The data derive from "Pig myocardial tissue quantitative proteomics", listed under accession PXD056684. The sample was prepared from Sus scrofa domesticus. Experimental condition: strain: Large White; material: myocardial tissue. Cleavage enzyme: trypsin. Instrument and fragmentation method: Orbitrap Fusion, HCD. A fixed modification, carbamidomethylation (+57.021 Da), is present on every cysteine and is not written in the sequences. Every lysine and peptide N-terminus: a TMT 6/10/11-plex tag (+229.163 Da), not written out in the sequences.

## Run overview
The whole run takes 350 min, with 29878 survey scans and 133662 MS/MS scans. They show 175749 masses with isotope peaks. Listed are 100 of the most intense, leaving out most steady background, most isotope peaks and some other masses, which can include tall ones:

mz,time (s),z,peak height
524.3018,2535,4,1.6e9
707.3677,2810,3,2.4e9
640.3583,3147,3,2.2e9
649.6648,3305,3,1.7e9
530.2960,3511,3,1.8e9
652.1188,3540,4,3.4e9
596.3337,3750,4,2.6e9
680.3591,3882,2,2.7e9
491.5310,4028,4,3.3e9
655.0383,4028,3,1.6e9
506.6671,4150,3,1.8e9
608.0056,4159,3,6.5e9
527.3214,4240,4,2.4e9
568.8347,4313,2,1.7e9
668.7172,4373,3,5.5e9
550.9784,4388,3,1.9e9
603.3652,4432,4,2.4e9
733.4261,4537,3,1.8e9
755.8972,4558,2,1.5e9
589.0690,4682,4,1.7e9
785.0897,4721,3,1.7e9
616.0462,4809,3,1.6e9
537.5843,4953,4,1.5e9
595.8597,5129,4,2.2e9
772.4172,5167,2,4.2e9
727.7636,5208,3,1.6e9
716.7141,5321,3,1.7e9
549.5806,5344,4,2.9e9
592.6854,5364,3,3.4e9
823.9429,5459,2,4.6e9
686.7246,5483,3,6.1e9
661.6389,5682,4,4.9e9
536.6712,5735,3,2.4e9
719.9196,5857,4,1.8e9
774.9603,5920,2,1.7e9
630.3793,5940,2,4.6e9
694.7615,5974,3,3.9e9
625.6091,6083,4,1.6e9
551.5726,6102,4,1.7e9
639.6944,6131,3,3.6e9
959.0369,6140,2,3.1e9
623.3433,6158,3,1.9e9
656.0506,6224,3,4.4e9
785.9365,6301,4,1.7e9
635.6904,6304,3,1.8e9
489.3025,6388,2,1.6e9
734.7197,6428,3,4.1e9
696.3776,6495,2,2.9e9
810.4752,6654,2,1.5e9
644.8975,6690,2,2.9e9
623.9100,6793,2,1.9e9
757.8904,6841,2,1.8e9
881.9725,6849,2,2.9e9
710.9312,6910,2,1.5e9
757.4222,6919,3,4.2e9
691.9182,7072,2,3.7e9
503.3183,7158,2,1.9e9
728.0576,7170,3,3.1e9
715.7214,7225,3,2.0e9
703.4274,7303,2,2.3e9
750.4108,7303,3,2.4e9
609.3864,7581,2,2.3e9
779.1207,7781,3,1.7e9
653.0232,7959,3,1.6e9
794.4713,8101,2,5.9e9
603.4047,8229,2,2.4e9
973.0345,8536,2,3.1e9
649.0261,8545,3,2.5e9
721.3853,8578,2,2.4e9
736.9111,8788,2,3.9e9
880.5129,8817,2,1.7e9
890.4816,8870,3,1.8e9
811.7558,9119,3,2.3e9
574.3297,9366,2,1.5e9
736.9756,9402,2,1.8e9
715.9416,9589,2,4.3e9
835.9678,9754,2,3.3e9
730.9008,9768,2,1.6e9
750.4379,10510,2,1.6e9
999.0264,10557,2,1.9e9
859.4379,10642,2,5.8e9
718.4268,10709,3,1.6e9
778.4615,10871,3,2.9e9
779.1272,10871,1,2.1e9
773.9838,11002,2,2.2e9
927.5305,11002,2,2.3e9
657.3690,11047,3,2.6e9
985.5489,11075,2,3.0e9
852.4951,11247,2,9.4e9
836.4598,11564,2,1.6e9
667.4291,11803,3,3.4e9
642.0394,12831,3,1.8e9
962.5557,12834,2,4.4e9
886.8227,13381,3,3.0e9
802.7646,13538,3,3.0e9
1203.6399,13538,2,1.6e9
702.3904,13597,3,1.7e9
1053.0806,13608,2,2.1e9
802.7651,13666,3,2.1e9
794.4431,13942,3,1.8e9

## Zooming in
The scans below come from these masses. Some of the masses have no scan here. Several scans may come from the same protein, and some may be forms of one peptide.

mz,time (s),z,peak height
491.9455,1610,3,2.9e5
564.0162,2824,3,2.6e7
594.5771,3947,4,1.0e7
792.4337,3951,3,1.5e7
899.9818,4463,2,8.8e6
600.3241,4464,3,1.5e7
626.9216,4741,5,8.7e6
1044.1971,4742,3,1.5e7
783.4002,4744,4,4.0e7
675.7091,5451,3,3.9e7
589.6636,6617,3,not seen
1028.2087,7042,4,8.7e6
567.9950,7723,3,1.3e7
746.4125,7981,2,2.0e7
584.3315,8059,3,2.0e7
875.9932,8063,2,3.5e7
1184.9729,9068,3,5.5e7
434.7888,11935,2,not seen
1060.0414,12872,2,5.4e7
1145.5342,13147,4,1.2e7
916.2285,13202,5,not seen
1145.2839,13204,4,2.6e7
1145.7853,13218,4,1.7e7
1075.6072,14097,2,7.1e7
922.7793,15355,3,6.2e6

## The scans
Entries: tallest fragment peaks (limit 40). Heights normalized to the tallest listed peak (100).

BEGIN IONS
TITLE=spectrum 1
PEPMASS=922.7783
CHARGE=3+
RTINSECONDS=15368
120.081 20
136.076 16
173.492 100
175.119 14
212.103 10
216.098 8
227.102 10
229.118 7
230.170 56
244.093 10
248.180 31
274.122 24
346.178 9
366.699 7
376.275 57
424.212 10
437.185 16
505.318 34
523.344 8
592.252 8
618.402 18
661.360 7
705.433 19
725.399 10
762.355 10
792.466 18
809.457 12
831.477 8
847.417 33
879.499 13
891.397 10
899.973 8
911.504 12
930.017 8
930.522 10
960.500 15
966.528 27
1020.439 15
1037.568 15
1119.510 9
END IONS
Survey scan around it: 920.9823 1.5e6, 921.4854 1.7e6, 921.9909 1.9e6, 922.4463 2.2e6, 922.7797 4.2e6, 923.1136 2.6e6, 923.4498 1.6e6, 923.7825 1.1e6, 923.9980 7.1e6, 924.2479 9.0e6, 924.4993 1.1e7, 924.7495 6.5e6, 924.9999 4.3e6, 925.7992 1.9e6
Interpreted peaks: nothing assigned
Top candidate: no reliable match

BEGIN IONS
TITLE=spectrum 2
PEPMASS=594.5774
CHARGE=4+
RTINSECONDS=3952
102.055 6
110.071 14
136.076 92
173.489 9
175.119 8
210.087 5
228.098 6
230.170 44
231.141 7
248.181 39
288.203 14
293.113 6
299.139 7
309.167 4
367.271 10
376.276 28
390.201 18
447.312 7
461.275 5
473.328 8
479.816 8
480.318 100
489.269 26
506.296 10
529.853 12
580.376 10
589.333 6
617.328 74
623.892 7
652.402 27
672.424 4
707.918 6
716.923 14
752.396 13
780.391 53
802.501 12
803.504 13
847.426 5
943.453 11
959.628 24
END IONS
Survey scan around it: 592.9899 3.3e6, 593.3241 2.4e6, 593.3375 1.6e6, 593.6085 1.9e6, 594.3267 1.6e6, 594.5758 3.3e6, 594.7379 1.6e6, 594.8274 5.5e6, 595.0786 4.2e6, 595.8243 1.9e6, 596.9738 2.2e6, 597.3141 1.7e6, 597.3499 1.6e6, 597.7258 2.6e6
Interpreted peaks: 102.055 -> E immonium, 136.076 -> Y immonium, 230.170 -> whole tag, 293.113 -> int(YE), 367.271 -> y2^2, 376.276 -> y1, 390.201 -> b1, 461.275 -> a2, 480.318 -> y4^2, 489.269 -> b2, 529.853 -> y5^2, 580.376 -> y6^2, 589.333 -> a3, 617.328 -> b3, 623.892 -> y7^2, 652.402 -> y8^2, 707.918 -> y9-18^2, 716.923 -> y9^2, 752.396 -> a4, 780.391 -> b4, 943.453 -> b5, 959.628 -> y4
Top candidate: CVQYYEGSTVPEKK
Estimated probability: 0.99
Protein: Haptoglobin (HP, Q8SPS7)

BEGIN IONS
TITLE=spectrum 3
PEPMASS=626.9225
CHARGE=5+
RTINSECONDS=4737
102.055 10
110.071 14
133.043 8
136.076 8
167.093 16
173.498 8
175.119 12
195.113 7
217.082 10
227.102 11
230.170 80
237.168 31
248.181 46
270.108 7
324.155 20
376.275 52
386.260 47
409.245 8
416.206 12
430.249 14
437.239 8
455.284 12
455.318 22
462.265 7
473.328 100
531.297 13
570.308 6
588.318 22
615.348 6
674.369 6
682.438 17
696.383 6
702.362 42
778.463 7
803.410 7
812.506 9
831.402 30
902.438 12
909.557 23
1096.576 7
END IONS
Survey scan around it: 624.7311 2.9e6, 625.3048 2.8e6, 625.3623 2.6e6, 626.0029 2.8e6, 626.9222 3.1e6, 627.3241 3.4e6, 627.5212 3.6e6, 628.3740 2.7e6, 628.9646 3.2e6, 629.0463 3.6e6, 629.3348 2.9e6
Interpreted peaks: 102.055 -> E immonium, 133.043 -> C(cam) immonium, 195.113 -> int(PP), 217.082 -> int(TD), 227.102 -> int(PE), 230.170 -> whole tag, 237.168 -> y2^2, 324.155 -> int(PPE), 376.275 -> y1, 430.249 -> b2, 437.239 -> int(PPEI), 455.284 -> y6^2, 455.318 -> y2-18, 473.328 -> y2, 531.297 -> b3, 570.308 -> b4-18, 588.318 -> b4, 615.348 -> int(CPK), 674.369 -> a5, 682.438 -> y8^2, 702.362 -> b5, 778.463 -> int(PKPPE), 803.410 -> a6, 812.506 -> y5, 831.402 -> b6, 902.438 -> b7, 909.557 -> y6
Top candidate: AETGNEATDATDDSCPKPPEIPK
Estimated probability: 0.99
Protein: Haptoglobin (HP, Q8SPS7)

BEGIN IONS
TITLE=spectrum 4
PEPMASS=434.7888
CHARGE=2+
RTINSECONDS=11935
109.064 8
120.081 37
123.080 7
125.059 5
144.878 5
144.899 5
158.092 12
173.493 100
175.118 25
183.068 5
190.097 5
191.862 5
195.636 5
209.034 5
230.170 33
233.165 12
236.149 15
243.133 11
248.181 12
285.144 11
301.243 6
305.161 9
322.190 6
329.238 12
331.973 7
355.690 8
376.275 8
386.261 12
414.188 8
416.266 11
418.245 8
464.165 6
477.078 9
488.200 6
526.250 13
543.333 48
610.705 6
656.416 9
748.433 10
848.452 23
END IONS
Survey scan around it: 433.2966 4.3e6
Interpreted peaks: nothing assigned
Top candidate: not identified

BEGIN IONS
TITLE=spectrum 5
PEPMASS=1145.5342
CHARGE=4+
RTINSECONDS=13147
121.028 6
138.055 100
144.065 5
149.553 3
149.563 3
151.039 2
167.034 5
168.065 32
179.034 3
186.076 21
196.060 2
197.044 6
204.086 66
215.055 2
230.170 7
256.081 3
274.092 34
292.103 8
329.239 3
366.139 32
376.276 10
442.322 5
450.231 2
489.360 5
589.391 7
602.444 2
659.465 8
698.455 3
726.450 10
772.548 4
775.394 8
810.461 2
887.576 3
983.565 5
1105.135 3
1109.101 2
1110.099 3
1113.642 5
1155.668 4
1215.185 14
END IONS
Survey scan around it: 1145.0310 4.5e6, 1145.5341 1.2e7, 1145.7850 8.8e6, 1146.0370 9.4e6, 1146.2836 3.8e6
Interpreted peaks: 138.055 -> HexNAc fragment, 144.065 -> HexNAc fragment, 168.065 -> HexNAc-2H2O, 186.076 -> HexNAc-H2O, 204.086 -> HexNAc, 230.170 -> whole tag, 274.092 -> NeuAc-H2O, 292.103 -> NeuAc, 329.239 -> b1, 366.139 -> HexHexNAc, 376.276 -> y1, 442.322 -> b2, 489.360 -> y2, 589.391 -> b3, 602.444 -> y3, 659.465 -> y4, 698.455 -> a4, 726.450 -> b4, 772.548 -> y5, 887.576 -> y6, 1113.642 -> Y0^2, 1215.185 -> Y1^2
Top candidate: VIFHPDN[+2350.8304]STVDIGLIK at M+2
Estimated probability: 0.90
Protein: Haptoglobin (HP, Q8SPS7)

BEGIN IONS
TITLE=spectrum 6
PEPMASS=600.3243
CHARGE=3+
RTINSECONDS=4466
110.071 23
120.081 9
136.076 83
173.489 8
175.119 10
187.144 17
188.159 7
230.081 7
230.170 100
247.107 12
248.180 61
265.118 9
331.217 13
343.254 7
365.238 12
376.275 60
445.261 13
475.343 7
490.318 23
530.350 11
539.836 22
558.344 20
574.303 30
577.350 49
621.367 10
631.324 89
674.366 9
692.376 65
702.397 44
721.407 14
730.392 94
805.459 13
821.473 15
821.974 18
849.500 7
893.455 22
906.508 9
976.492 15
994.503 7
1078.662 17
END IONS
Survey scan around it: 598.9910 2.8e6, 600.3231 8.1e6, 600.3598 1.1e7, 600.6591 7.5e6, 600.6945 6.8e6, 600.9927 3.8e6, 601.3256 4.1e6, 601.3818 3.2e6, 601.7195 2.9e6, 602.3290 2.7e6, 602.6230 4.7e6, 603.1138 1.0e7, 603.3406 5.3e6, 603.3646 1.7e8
Interpreted peaks: 136.076 -> Y immonium, 230.170 -> whole tag, 247.107 -> int(YT-18), 265.118 -> int(YT), 331.217 -> b1, 376.275 -> y1, 490.318 -> y2, 574.303 -> b4, 577.350 -> y3, 631.324 -> b5, 674.366 -> y4-18, 692.376 -> y4, 702.397 -> a6, 730.392 -> b6, 805.459 -> y5, 893.455 -> b7, 906.508 -> y6, 976.492 -> b8-18, 994.503 -> b8
Top candidate: TAGDGVYTLDSNK
Estimated probability: 0.99
Protein: Haptoglobin (HP, Q8SPS7)

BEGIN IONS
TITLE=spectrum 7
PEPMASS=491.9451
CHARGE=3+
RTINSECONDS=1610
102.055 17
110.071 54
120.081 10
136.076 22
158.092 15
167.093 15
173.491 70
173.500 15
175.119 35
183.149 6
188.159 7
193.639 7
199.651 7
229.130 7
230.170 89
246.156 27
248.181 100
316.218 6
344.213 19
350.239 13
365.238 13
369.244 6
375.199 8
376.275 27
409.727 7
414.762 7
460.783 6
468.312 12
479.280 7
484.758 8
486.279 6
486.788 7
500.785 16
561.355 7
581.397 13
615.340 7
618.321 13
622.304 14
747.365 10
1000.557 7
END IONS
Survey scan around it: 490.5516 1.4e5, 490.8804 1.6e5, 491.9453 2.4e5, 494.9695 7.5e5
Interpreted peaks: 102.055 -> E immonium, 158.092 -> y1-17, 175.119 -> y1, 193.639 -> b1^2, 229.130 -> y2-17, 230.170 -> whole tag, 246.156 -> y2, 375.199 -> y3, 468.312 -> b2-17, 500.785 -> b7^2, 581.397 -> b3-17, 618.321 -> y6, 747.365 -> y7, 1000.557 -> b7
Top candidate: RVLEEGSVEAR
Estimated probability: 0.99
Protein: Coiled-coil domain containing 124 (CCDC124, A0A4X1UC85)

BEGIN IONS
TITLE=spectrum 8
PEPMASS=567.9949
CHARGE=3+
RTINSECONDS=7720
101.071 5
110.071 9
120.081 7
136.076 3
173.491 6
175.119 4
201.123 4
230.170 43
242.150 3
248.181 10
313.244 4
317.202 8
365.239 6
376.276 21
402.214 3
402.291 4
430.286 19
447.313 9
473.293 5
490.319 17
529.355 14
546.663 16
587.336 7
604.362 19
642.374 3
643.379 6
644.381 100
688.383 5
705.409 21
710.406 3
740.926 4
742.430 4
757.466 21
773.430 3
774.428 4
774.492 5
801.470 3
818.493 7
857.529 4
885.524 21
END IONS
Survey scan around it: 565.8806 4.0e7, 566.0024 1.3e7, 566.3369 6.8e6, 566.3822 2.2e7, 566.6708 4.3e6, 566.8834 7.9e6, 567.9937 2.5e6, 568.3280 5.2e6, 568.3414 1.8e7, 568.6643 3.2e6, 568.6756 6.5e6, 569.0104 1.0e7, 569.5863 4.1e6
Interpreted peaks: 175.119 -> y1, 230.170 -> whole tag, 688.383 -> y12^2
Top candidate: PSWRGTTGRLSVR
Estimated probability: 0.25
Next best: VTRAQ[+0.9840]IEETLRR (0.15)
The evidence is split between these peptides.

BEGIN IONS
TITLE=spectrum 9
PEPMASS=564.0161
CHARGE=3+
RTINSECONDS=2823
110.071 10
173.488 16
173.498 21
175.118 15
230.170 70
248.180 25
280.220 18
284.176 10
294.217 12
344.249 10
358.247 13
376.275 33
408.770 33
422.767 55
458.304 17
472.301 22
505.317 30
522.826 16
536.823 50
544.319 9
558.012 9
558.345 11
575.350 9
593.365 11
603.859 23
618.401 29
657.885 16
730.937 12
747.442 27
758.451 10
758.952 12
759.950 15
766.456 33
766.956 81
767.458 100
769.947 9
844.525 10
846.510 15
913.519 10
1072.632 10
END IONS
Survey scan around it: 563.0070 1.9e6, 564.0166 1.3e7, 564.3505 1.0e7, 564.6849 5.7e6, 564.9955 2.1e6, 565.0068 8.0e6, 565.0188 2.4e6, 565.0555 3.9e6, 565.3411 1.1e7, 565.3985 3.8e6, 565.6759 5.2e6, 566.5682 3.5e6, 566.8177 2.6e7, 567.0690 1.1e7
Interpreted peaks: 230.170 -> whole tag, 294.217 -> b1^2, 358.247 -> b2^2, 376.275 -> y1, 422.767 -> b3^2, 472.301 -> b4^2, 505.317 -> y2, 536.823 -> b5^2, 558.012 -> p-18^3, 558.345 -> p-17^3, 593.365 -> b6^2, 618.401 -> y3, 657.885 -> b7^2, 747.442 -> y4, 844.525 -> b3, 846.510 -> y5, 1072.632 -> b5
Top candidate: KQEVEIEK
Estimated probability: 0.99
Protein: Haptoglobin (HP, Q8SPS7)

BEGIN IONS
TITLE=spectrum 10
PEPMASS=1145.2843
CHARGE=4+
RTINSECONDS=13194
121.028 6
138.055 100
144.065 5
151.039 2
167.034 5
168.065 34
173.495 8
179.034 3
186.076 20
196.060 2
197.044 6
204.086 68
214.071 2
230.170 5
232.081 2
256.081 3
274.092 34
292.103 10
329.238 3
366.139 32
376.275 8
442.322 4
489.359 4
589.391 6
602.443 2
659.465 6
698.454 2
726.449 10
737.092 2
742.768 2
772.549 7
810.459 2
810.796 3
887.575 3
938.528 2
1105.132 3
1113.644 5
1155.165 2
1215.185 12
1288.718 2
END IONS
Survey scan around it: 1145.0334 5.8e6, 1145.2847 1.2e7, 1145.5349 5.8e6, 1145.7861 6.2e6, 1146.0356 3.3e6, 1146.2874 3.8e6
Interpreted peaks: 138.055 -> HexNAc fragment, 144.065 -> HexNAc fragment, 168.065 -> HexNAc-2H2O, 186.076 -> HexNAc-H2O, 204.086 -> HexNAc, 230.170 -> whole tag, 274.092 -> NeuAc-H2O, 292.103 -> NeuAc, 329.238 -> b1, 366.139 -> HexHexNAc, 376.275 -> y1, 442.322 -> b2, 489.359 -> y2, 589.391 -> b3, 602.443 -> y3, 659.465 -> y4, 698.454 -> a4, 726.449 -> b4, 742.768 -> Y0^3, 772.549 -> y5, 887.575 -> y6, 938.528 -> b6, 1113.644 -> Y0^2, 1215.185 -> Y1^2
Top candidate: VIFHPDNSTVDIGLIK, glycosylated (about 2352 Da of glycan, composition uncertain)
Estimated probability: 0.90
Protein: Haptoglobin (HP, Q8SPS7)

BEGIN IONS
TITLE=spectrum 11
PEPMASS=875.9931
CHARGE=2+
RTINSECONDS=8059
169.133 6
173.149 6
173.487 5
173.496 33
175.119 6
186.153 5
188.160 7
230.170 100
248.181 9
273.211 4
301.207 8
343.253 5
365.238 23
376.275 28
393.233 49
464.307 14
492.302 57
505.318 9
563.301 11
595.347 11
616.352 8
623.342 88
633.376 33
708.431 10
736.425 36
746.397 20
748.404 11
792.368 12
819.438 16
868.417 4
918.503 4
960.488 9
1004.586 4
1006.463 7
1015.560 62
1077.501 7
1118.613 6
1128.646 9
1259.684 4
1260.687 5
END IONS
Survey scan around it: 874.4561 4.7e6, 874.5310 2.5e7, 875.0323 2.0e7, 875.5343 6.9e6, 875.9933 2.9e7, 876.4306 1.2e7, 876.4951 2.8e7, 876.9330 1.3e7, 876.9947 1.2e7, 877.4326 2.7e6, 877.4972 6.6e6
Interpreted peaks: 230.170 -> whole tag, 365.238 -> a1, 376.275 -> y1, 393.233 -> b1, 464.307 -> a2, 492.302 -> b2, 505.318 -> y2, 595.347 -> a3, 616.352 -> y3-17, 623.342 -> b3, 633.376 -> y3, 708.431 -> a4, 736.425 -> b4, 748.404 -> y4, 819.438 -> y5, 918.503 -> y6, 1015.560 -> y7, 1118.613 -> b8, 1128.646 -> y8, 1259.684 -> y9, 1260.687 -> y9 13C
Top candidate: YVMLPVADQEK
Estimated probability: 0.99
Protein: Haptoglobin (HP, Q8SPS7)
Looks chimeric with: AFDNDVDALCNLR/2 at m/z 876.43, with 175.119 -> y1, 563.301 -> b3, 746.397 -> y6, 792.368 -> b5, 960.488 -> y8, 1006.463 -> b7, 1077.501 -> b8

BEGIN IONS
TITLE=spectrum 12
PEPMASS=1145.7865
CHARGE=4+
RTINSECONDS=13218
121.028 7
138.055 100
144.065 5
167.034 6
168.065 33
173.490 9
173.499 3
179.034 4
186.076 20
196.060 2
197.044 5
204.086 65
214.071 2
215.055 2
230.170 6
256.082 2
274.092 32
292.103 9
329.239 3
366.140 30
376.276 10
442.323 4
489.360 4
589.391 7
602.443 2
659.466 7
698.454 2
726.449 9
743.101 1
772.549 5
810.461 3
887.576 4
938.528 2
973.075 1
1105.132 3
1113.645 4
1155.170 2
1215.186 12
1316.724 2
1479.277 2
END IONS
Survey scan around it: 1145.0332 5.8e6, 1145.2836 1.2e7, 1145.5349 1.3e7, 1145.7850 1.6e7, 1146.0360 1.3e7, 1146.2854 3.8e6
Interpreted peaks: 138.055 -> HexNAc fragment, 144.065 -> HexNAc fragment, 168.065 -> HexNAc-2H2O, 186.076 -> HexNAc-H2O, 204.086 -> HexNAc, 230.170 -> whole tag, 329.239 -> b1, 366.140 -> HexHexNAc, 376.276 -> y1, 442.323 -> b2, 489.360 -> y2, 589.391 -> b3, 602.443 -> y3, 659.466 -> y4, 698.454 -> a4, 726.449 -> b4, 772.549 -> y5, 887.576 -> y6, 938.528 -> b6, 1113.645 -> Y0^2, 1215.186 -> Y1^2, 1316.724 -> Y2^2
Top candidate: VIFHPDNSTVDIGLIK with an N-glycan of about 2353 Da, composition not settled, taking the precursor as the M+1 isotope peak
Estimated probability: 0.90
Protein: Haptoglobin (HP, Q8SPS7)

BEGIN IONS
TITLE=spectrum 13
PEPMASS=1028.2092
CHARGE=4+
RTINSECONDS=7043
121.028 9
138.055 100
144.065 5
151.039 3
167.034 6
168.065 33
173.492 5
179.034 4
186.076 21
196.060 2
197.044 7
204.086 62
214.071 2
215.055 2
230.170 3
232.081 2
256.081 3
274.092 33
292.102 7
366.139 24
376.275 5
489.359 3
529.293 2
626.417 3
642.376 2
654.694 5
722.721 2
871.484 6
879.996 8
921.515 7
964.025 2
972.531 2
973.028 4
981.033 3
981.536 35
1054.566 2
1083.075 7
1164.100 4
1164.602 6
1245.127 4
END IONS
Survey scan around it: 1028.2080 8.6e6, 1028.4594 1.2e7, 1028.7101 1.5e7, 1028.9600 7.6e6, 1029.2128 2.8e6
Interpreted peaks: 138.055 -> HexNAc fragment, 144.065 -> HexNAc fragment, 168.065 -> HexNAc-2H2O, 186.076 -> HexNAc-H2O, 204.086 -> HexNAc, 230.170 -> whole tag, 274.092 -> NeuAc-H2O, 292.102 -> NeuAc, 366.139 -> HexHexNAc, 376.275 -> y1, 489.359 -> y2, 529.293 -> b3, 626.417 -> y3, 642.376 -> b4, 654.694 -> Y1^3, 879.996 -> Y0^2, 981.536 -> Y1^2, 1054.566 -> Y1+Fuc^2, 1083.075 -> Y2^2, 1164.100 -> Y3^2, 1164.602 -> Y3^2 13C, 1245.127 -> Y4^2
Top candidate: NANLN[+2350.8304]FTEHLK
Estimated probability: 0.90
Protein: Haptoglobin (HP, Q8SPS7)

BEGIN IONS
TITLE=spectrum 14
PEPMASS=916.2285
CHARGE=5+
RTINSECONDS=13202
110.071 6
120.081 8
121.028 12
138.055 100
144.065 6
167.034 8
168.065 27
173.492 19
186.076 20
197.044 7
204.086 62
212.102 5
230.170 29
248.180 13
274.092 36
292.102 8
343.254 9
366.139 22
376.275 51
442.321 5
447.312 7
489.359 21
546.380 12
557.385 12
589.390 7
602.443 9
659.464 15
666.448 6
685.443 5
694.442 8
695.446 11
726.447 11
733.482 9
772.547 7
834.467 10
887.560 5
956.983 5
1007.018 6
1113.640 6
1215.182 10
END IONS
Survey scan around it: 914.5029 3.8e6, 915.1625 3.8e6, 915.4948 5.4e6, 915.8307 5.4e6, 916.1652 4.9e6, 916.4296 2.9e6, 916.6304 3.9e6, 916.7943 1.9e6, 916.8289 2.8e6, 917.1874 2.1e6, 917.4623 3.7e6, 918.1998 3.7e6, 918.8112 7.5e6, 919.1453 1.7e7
Interpreted peaks: 110.071 -> H immonium, 120.081 -> F immonium, 138.055 -> HexNAc fragment, 144.065 -> HexNAc fragment, 168.065 -> HexNAc-2H2O, 186.076 -> HexNAc-H2O, 204.086 -> HexNAc, 230.170 -> whole tag, 366.139 -> HexHexNAc, 376.275 -> y1, 442.321 -> b2, 489.359 -> y2, 589.390 -> b3, 602.443 -> y3, 659.464 -> y4, 726.447 -> b4, 772.547 -> y5, 1113.640 -> Y0^2, 1215.182 -> Y1^2
Top candidate: VIFHPDNSTVDIGLIK plus an N-glycan near 2351 Da; its composition is open
Estimated probability: 0.90
Protein: Haptoglobin (HP, Q8SPS7)

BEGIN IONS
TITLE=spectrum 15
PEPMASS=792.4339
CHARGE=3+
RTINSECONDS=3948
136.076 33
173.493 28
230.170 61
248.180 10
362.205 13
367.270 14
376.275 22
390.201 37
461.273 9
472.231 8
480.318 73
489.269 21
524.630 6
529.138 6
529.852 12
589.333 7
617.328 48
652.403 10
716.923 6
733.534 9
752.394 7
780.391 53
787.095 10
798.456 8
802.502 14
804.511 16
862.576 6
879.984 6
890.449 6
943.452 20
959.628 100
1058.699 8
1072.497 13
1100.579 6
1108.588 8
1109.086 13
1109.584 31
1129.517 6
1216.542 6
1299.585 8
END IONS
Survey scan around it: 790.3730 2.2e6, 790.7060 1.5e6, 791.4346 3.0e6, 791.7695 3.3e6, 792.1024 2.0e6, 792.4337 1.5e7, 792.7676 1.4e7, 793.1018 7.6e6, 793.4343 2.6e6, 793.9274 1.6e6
Same neutral mass as scan 2, at another charge and at about the same time. The peaks in common include that scan's b5, y1, y2^2, y4, y4^2, y5^2, y8^2 and y9^2.
Interpreted peaks: 136.076 -> Y immonium, 230.170 -> whole tag, 362.205 -> a1, 367.270 -> y2^2, 376.275 -> y1, 390.201 -> b1, 461.273 -> a2, 480.318 -> y4^2, 489.269 -> b2, 529.852 -> y5^2, 589.333 -> a3, 617.328 -> b3, 652.403 -> y8^2, 716.923 -> y9^2, 733.534 -> y2, 752.394 -> a4, 780.391 -> b4, 798.456 -> y10^2, 862.576 -> y3, 879.984 -> y11^2, 943.452 -> b5, 959.628 -> y4, 1058.699 -> y5, 1072.497 -> b6, 1129.517 -> b7, 1216.542 -> b8, 1299.585 -> b9-18
Top candidate: CVQYYEGSTVPEKK
Estimated probability: 0.99
Protein: Haptoglobin (HP, Q8SPS7)

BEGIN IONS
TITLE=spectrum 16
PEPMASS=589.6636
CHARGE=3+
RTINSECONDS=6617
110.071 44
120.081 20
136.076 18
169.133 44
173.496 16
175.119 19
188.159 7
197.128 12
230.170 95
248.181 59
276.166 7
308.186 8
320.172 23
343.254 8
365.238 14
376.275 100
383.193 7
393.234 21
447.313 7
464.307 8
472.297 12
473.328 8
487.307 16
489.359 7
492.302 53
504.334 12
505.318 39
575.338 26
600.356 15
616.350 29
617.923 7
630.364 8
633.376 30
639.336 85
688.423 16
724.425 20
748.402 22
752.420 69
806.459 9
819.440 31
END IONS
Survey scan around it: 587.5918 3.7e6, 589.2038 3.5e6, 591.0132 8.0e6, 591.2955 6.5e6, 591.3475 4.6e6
Against scan 11, this peptide measures about 16.00 Da heavier. Recurring here: that scan's b1, b2, y1, y2, y3, y4 and y5. Moved by the same mass: scan 11's b3 to 639.336, b4 to 752.420.
Interpreted peaks: 136.076 -> Y immonium, 169.133 -> int(PV-28), 197.128 -> int(PV), 230.170 -> whole tag, 308.186 -> y3-18^2, 365.238 -> a1, 376.275 -> y1, 383.193 -> int(PVAD), 393.234 -> b1, 464.307 -> a2, 487.307 -> y2-18, 492.302 -> b2, 505.318 -> y2, 575.338 -> b3-64, 616.350 -> y3-17, 633.376 -> y3, 639.336 -> b3, 688.423 -> b4-64, 724.425 -> a4, 748.402 -> y4, 752.420 -> b4, 819.440 -> y5
Top candidate: YVM[+15.9949]LPVADQEK
Estimated probability: 0.99
Protein: Haptoglobin (HP, Q8SPS7)

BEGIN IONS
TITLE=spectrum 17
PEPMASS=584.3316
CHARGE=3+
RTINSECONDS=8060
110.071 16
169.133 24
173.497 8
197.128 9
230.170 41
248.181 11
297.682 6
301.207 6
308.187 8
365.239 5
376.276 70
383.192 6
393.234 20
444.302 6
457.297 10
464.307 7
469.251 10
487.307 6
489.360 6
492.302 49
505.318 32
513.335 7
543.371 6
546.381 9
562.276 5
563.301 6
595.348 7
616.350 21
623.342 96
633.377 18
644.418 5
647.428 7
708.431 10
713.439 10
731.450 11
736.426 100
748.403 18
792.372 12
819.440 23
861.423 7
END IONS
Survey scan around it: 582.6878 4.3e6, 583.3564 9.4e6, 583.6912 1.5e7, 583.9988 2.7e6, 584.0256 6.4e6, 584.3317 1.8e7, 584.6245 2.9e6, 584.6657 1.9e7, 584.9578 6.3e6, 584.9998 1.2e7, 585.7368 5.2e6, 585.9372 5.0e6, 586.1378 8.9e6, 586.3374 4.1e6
The same neutral mass as scan 11, in a different charge state and at about the same time. Shared peaks include that scan's b2, b3, b4, y1, y2, y3, y4 and y5.
Interpreted peaks: 169.133 -> int(PV-28), 197.128 -> int(PV), 230.170 -> whole tag, 308.187 -> y3-18^2, 365.239 -> a1, 376.276 -> y1, 383.192 -> int(PVAD), 393.234 -> b1, 464.307 -> a2, 487.307 -> y2-18, 492.302 -> b2, 505.318 -> y2, 595.348 -> a3, 616.350 -> y3-17, 623.342 -> b3, 633.377 -> y3, 708.431 -> a4, 736.426 -> b4, 748.403 -> y4, 819.440 -> y5
Top candidate: YVMLPVADQEK
Estimated probability: 0.99
Protein: Haptoglobin (HP, Q8SPS7)
Looks chimeric with: LTVTSLQETGLK/3 at m/z 583.36, with 444.302 -> b2, 489.360 -> y2, 543.371 -> b3, 546.381 -> y3, 644.418 -> b4, 647.428 -> y4, 731.450 -> b5

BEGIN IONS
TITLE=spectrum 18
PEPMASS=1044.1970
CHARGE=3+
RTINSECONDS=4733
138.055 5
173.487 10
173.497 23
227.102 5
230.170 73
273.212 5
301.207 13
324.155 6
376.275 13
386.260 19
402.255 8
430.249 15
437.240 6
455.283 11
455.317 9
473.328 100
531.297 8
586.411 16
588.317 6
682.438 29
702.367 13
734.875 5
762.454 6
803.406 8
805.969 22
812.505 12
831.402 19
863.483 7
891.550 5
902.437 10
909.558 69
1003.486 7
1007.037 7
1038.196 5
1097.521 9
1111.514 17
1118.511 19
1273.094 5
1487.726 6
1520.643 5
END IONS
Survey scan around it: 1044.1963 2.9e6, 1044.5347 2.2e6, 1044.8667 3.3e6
The same neutral mass as scan 3, in a different charge state and at about the same time. The peaks in common include that scan's b6, b7, y1, y2, y5, y6, y6^2 and y8^2.
Interpreted peaks: 227.102 -> int(PE), 230.170 -> whole tag, 273.212 -> a1, 301.207 -> b1, 324.155 -> int(PPE), 376.275 -> y1, 402.255 -> a2, 430.249 -> b2, 437.240 -> int(PPEI), 455.283 -> y6^2, 455.317 -> y2-18, 473.328 -> y2, 531.297 -> b3, 586.411 -> y3, 588.317 -> b4, 682.438 -> y8^2, 702.367 -> b5, 762.454 -> y9^2, 803.406 -> a6, 805.969 -> y10^2, 812.505 -> y5, 831.402 -> b6, 863.483 -> y11^2, 891.550 -> y6-18, 902.437 -> b7, 909.558 -> y6, 1003.486 -> b8, 1007.037 -> y14^2, 1038.196 -> p-18^3, 1111.514 -> b17^2, 1118.511 -> b9, 1273.094 -> b20^2, 1520.643 -> b13
Top candidate: AETGNEATDATDDSCPKPPEIPK
Estimated probability: 0.99
Protein: Haptoglobin (HP, Q8SPS7)

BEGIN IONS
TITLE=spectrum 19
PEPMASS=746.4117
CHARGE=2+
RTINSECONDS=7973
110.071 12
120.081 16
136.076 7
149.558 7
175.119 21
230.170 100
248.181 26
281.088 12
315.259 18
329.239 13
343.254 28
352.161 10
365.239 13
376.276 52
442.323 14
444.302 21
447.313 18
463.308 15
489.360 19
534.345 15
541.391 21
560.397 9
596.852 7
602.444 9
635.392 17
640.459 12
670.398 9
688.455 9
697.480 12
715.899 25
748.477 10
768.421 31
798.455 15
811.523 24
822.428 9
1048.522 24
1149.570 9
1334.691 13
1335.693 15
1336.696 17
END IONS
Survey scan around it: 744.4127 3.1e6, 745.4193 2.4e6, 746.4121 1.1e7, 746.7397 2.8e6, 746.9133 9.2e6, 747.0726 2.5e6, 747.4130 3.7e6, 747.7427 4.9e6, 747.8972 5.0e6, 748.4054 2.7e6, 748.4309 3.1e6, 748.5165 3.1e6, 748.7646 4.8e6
Interpreted peaks: 120.081 -> F immonium, 175.119 -> y1, 230.170 -> whole tag, 315.259 -> a1, 343.254 -> b1, 444.302 -> b2, 670.398 -> b4, 798.455 -> b5, 822.428 -> y6, 1048.522 -> y8, 1149.570 -> y9
Top candidate: LTPEQLQFMR
Estimated probability: 0.99
Protein: Cytochrome c oxidase assembly factor 3 (LOC100518575, A0A4X1TYI7)

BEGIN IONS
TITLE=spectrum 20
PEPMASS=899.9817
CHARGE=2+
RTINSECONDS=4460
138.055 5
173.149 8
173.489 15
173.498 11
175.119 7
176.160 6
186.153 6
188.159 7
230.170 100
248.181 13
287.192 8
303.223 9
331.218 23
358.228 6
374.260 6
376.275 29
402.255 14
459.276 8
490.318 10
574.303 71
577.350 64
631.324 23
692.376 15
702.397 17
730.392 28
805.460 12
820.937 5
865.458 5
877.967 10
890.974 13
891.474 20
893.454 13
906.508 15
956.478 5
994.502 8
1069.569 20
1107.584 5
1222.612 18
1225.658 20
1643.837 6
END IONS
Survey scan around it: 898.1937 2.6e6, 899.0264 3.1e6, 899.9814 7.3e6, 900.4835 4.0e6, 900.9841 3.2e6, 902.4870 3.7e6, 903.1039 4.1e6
Same neutral mass as scan 6, in a different charge state and at about the same time. The peaks in common include scan 6's b7, b8, y1, y2, y3, y4, y5 and y6.
Interpreted peaks: 230.170 -> whole tag, 303.223 -> a1, 331.218 -> b1, 374.260 -> a2, 376.275 -> y1, 402.255 -> b2, 459.276 -> b3, 490.318 -> y2, 574.303 -> b4, 577.350 -> y3, 631.324 -> b5, 692.376 -> y4, 702.397 -> a6, 730.392 -> b6, 805.460 -> y5, 865.458 -> a7, 890.974 -> p-18^2, 891.474 -> p-17^2, 893.454 -> b7, 906.508 -> y6, 994.502 -> b8, 1069.569 -> y7, 1107.584 -> b9, 1222.612 -> b10, 1225.658 -> y9
Top candidate: TAGDGVYTLDSNK
Estimated probability: 0.99
Protein: Haptoglobin (HP, Q8SPS7)

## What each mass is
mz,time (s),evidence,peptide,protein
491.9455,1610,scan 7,RVLEEGSVEAR,CCDC124
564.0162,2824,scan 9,KQEVEIEK,HP
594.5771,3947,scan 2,CVQYYEGSTVPEKK,HP
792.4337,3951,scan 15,CVQYYEGSTVPEKK,HP
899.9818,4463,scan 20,TAGDGVYTLDSNK,HP
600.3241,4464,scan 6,TAGDGVYTLDSNK,HP
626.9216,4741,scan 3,AETGNEATDATDDSCPKPPEIPK,HP
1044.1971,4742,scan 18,AETGNEATDATDDSCPKPPEIPK,HP
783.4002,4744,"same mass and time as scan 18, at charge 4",AETGNEATDATDDSCPKPPEIPK,HP
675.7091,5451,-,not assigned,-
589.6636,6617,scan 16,YVM[+15.9949]LPVADQEK,HP
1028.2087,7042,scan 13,NANLN[+2350.8304]FTEHLK,HP
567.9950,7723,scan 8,PSWRGTTGRLSVR (only a guess),-
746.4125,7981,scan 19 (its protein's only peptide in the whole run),LTPEQLQFMR,Cytochrome c oxidase assembly factor 3 (A0A4X1TYI7) (rests on one peptide)
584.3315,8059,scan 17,YVMLPVADQEK,HP
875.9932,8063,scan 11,YVMLPVADQEK,HP
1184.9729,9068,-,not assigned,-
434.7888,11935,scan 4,not assigned,-
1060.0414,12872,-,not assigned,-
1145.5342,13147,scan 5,VIFHPDN[+2350.8304]STVDIGLIK at M+2,HP
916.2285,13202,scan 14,"VIFHPDNSTVDIGLIK, glycosylated (about 2351 Da of glycan, composition uncertain)",HP
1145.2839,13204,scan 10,"VIFHPDNSTVDIGLIK with an N-glycan of about 2352 Da, composition not settled",HP
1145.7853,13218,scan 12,"VIFHPDNSTVDIGLIK with an N-glycan of about 2353 Da, composition not settled, taking the precursor as the M+1 isotope peak",HP
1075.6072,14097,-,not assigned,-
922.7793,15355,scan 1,not assigned,-

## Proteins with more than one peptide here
- Scans 2, 3, 5, 6, 9, 10, 11, 12, 13, 14, 15, 16, 17, 18 and 20: 7 peptides of Haptoglobin (HP, Q8SPS7). These scans cover residues 19-41, 60-72, 169-192 and 228-263 of its 347 residues.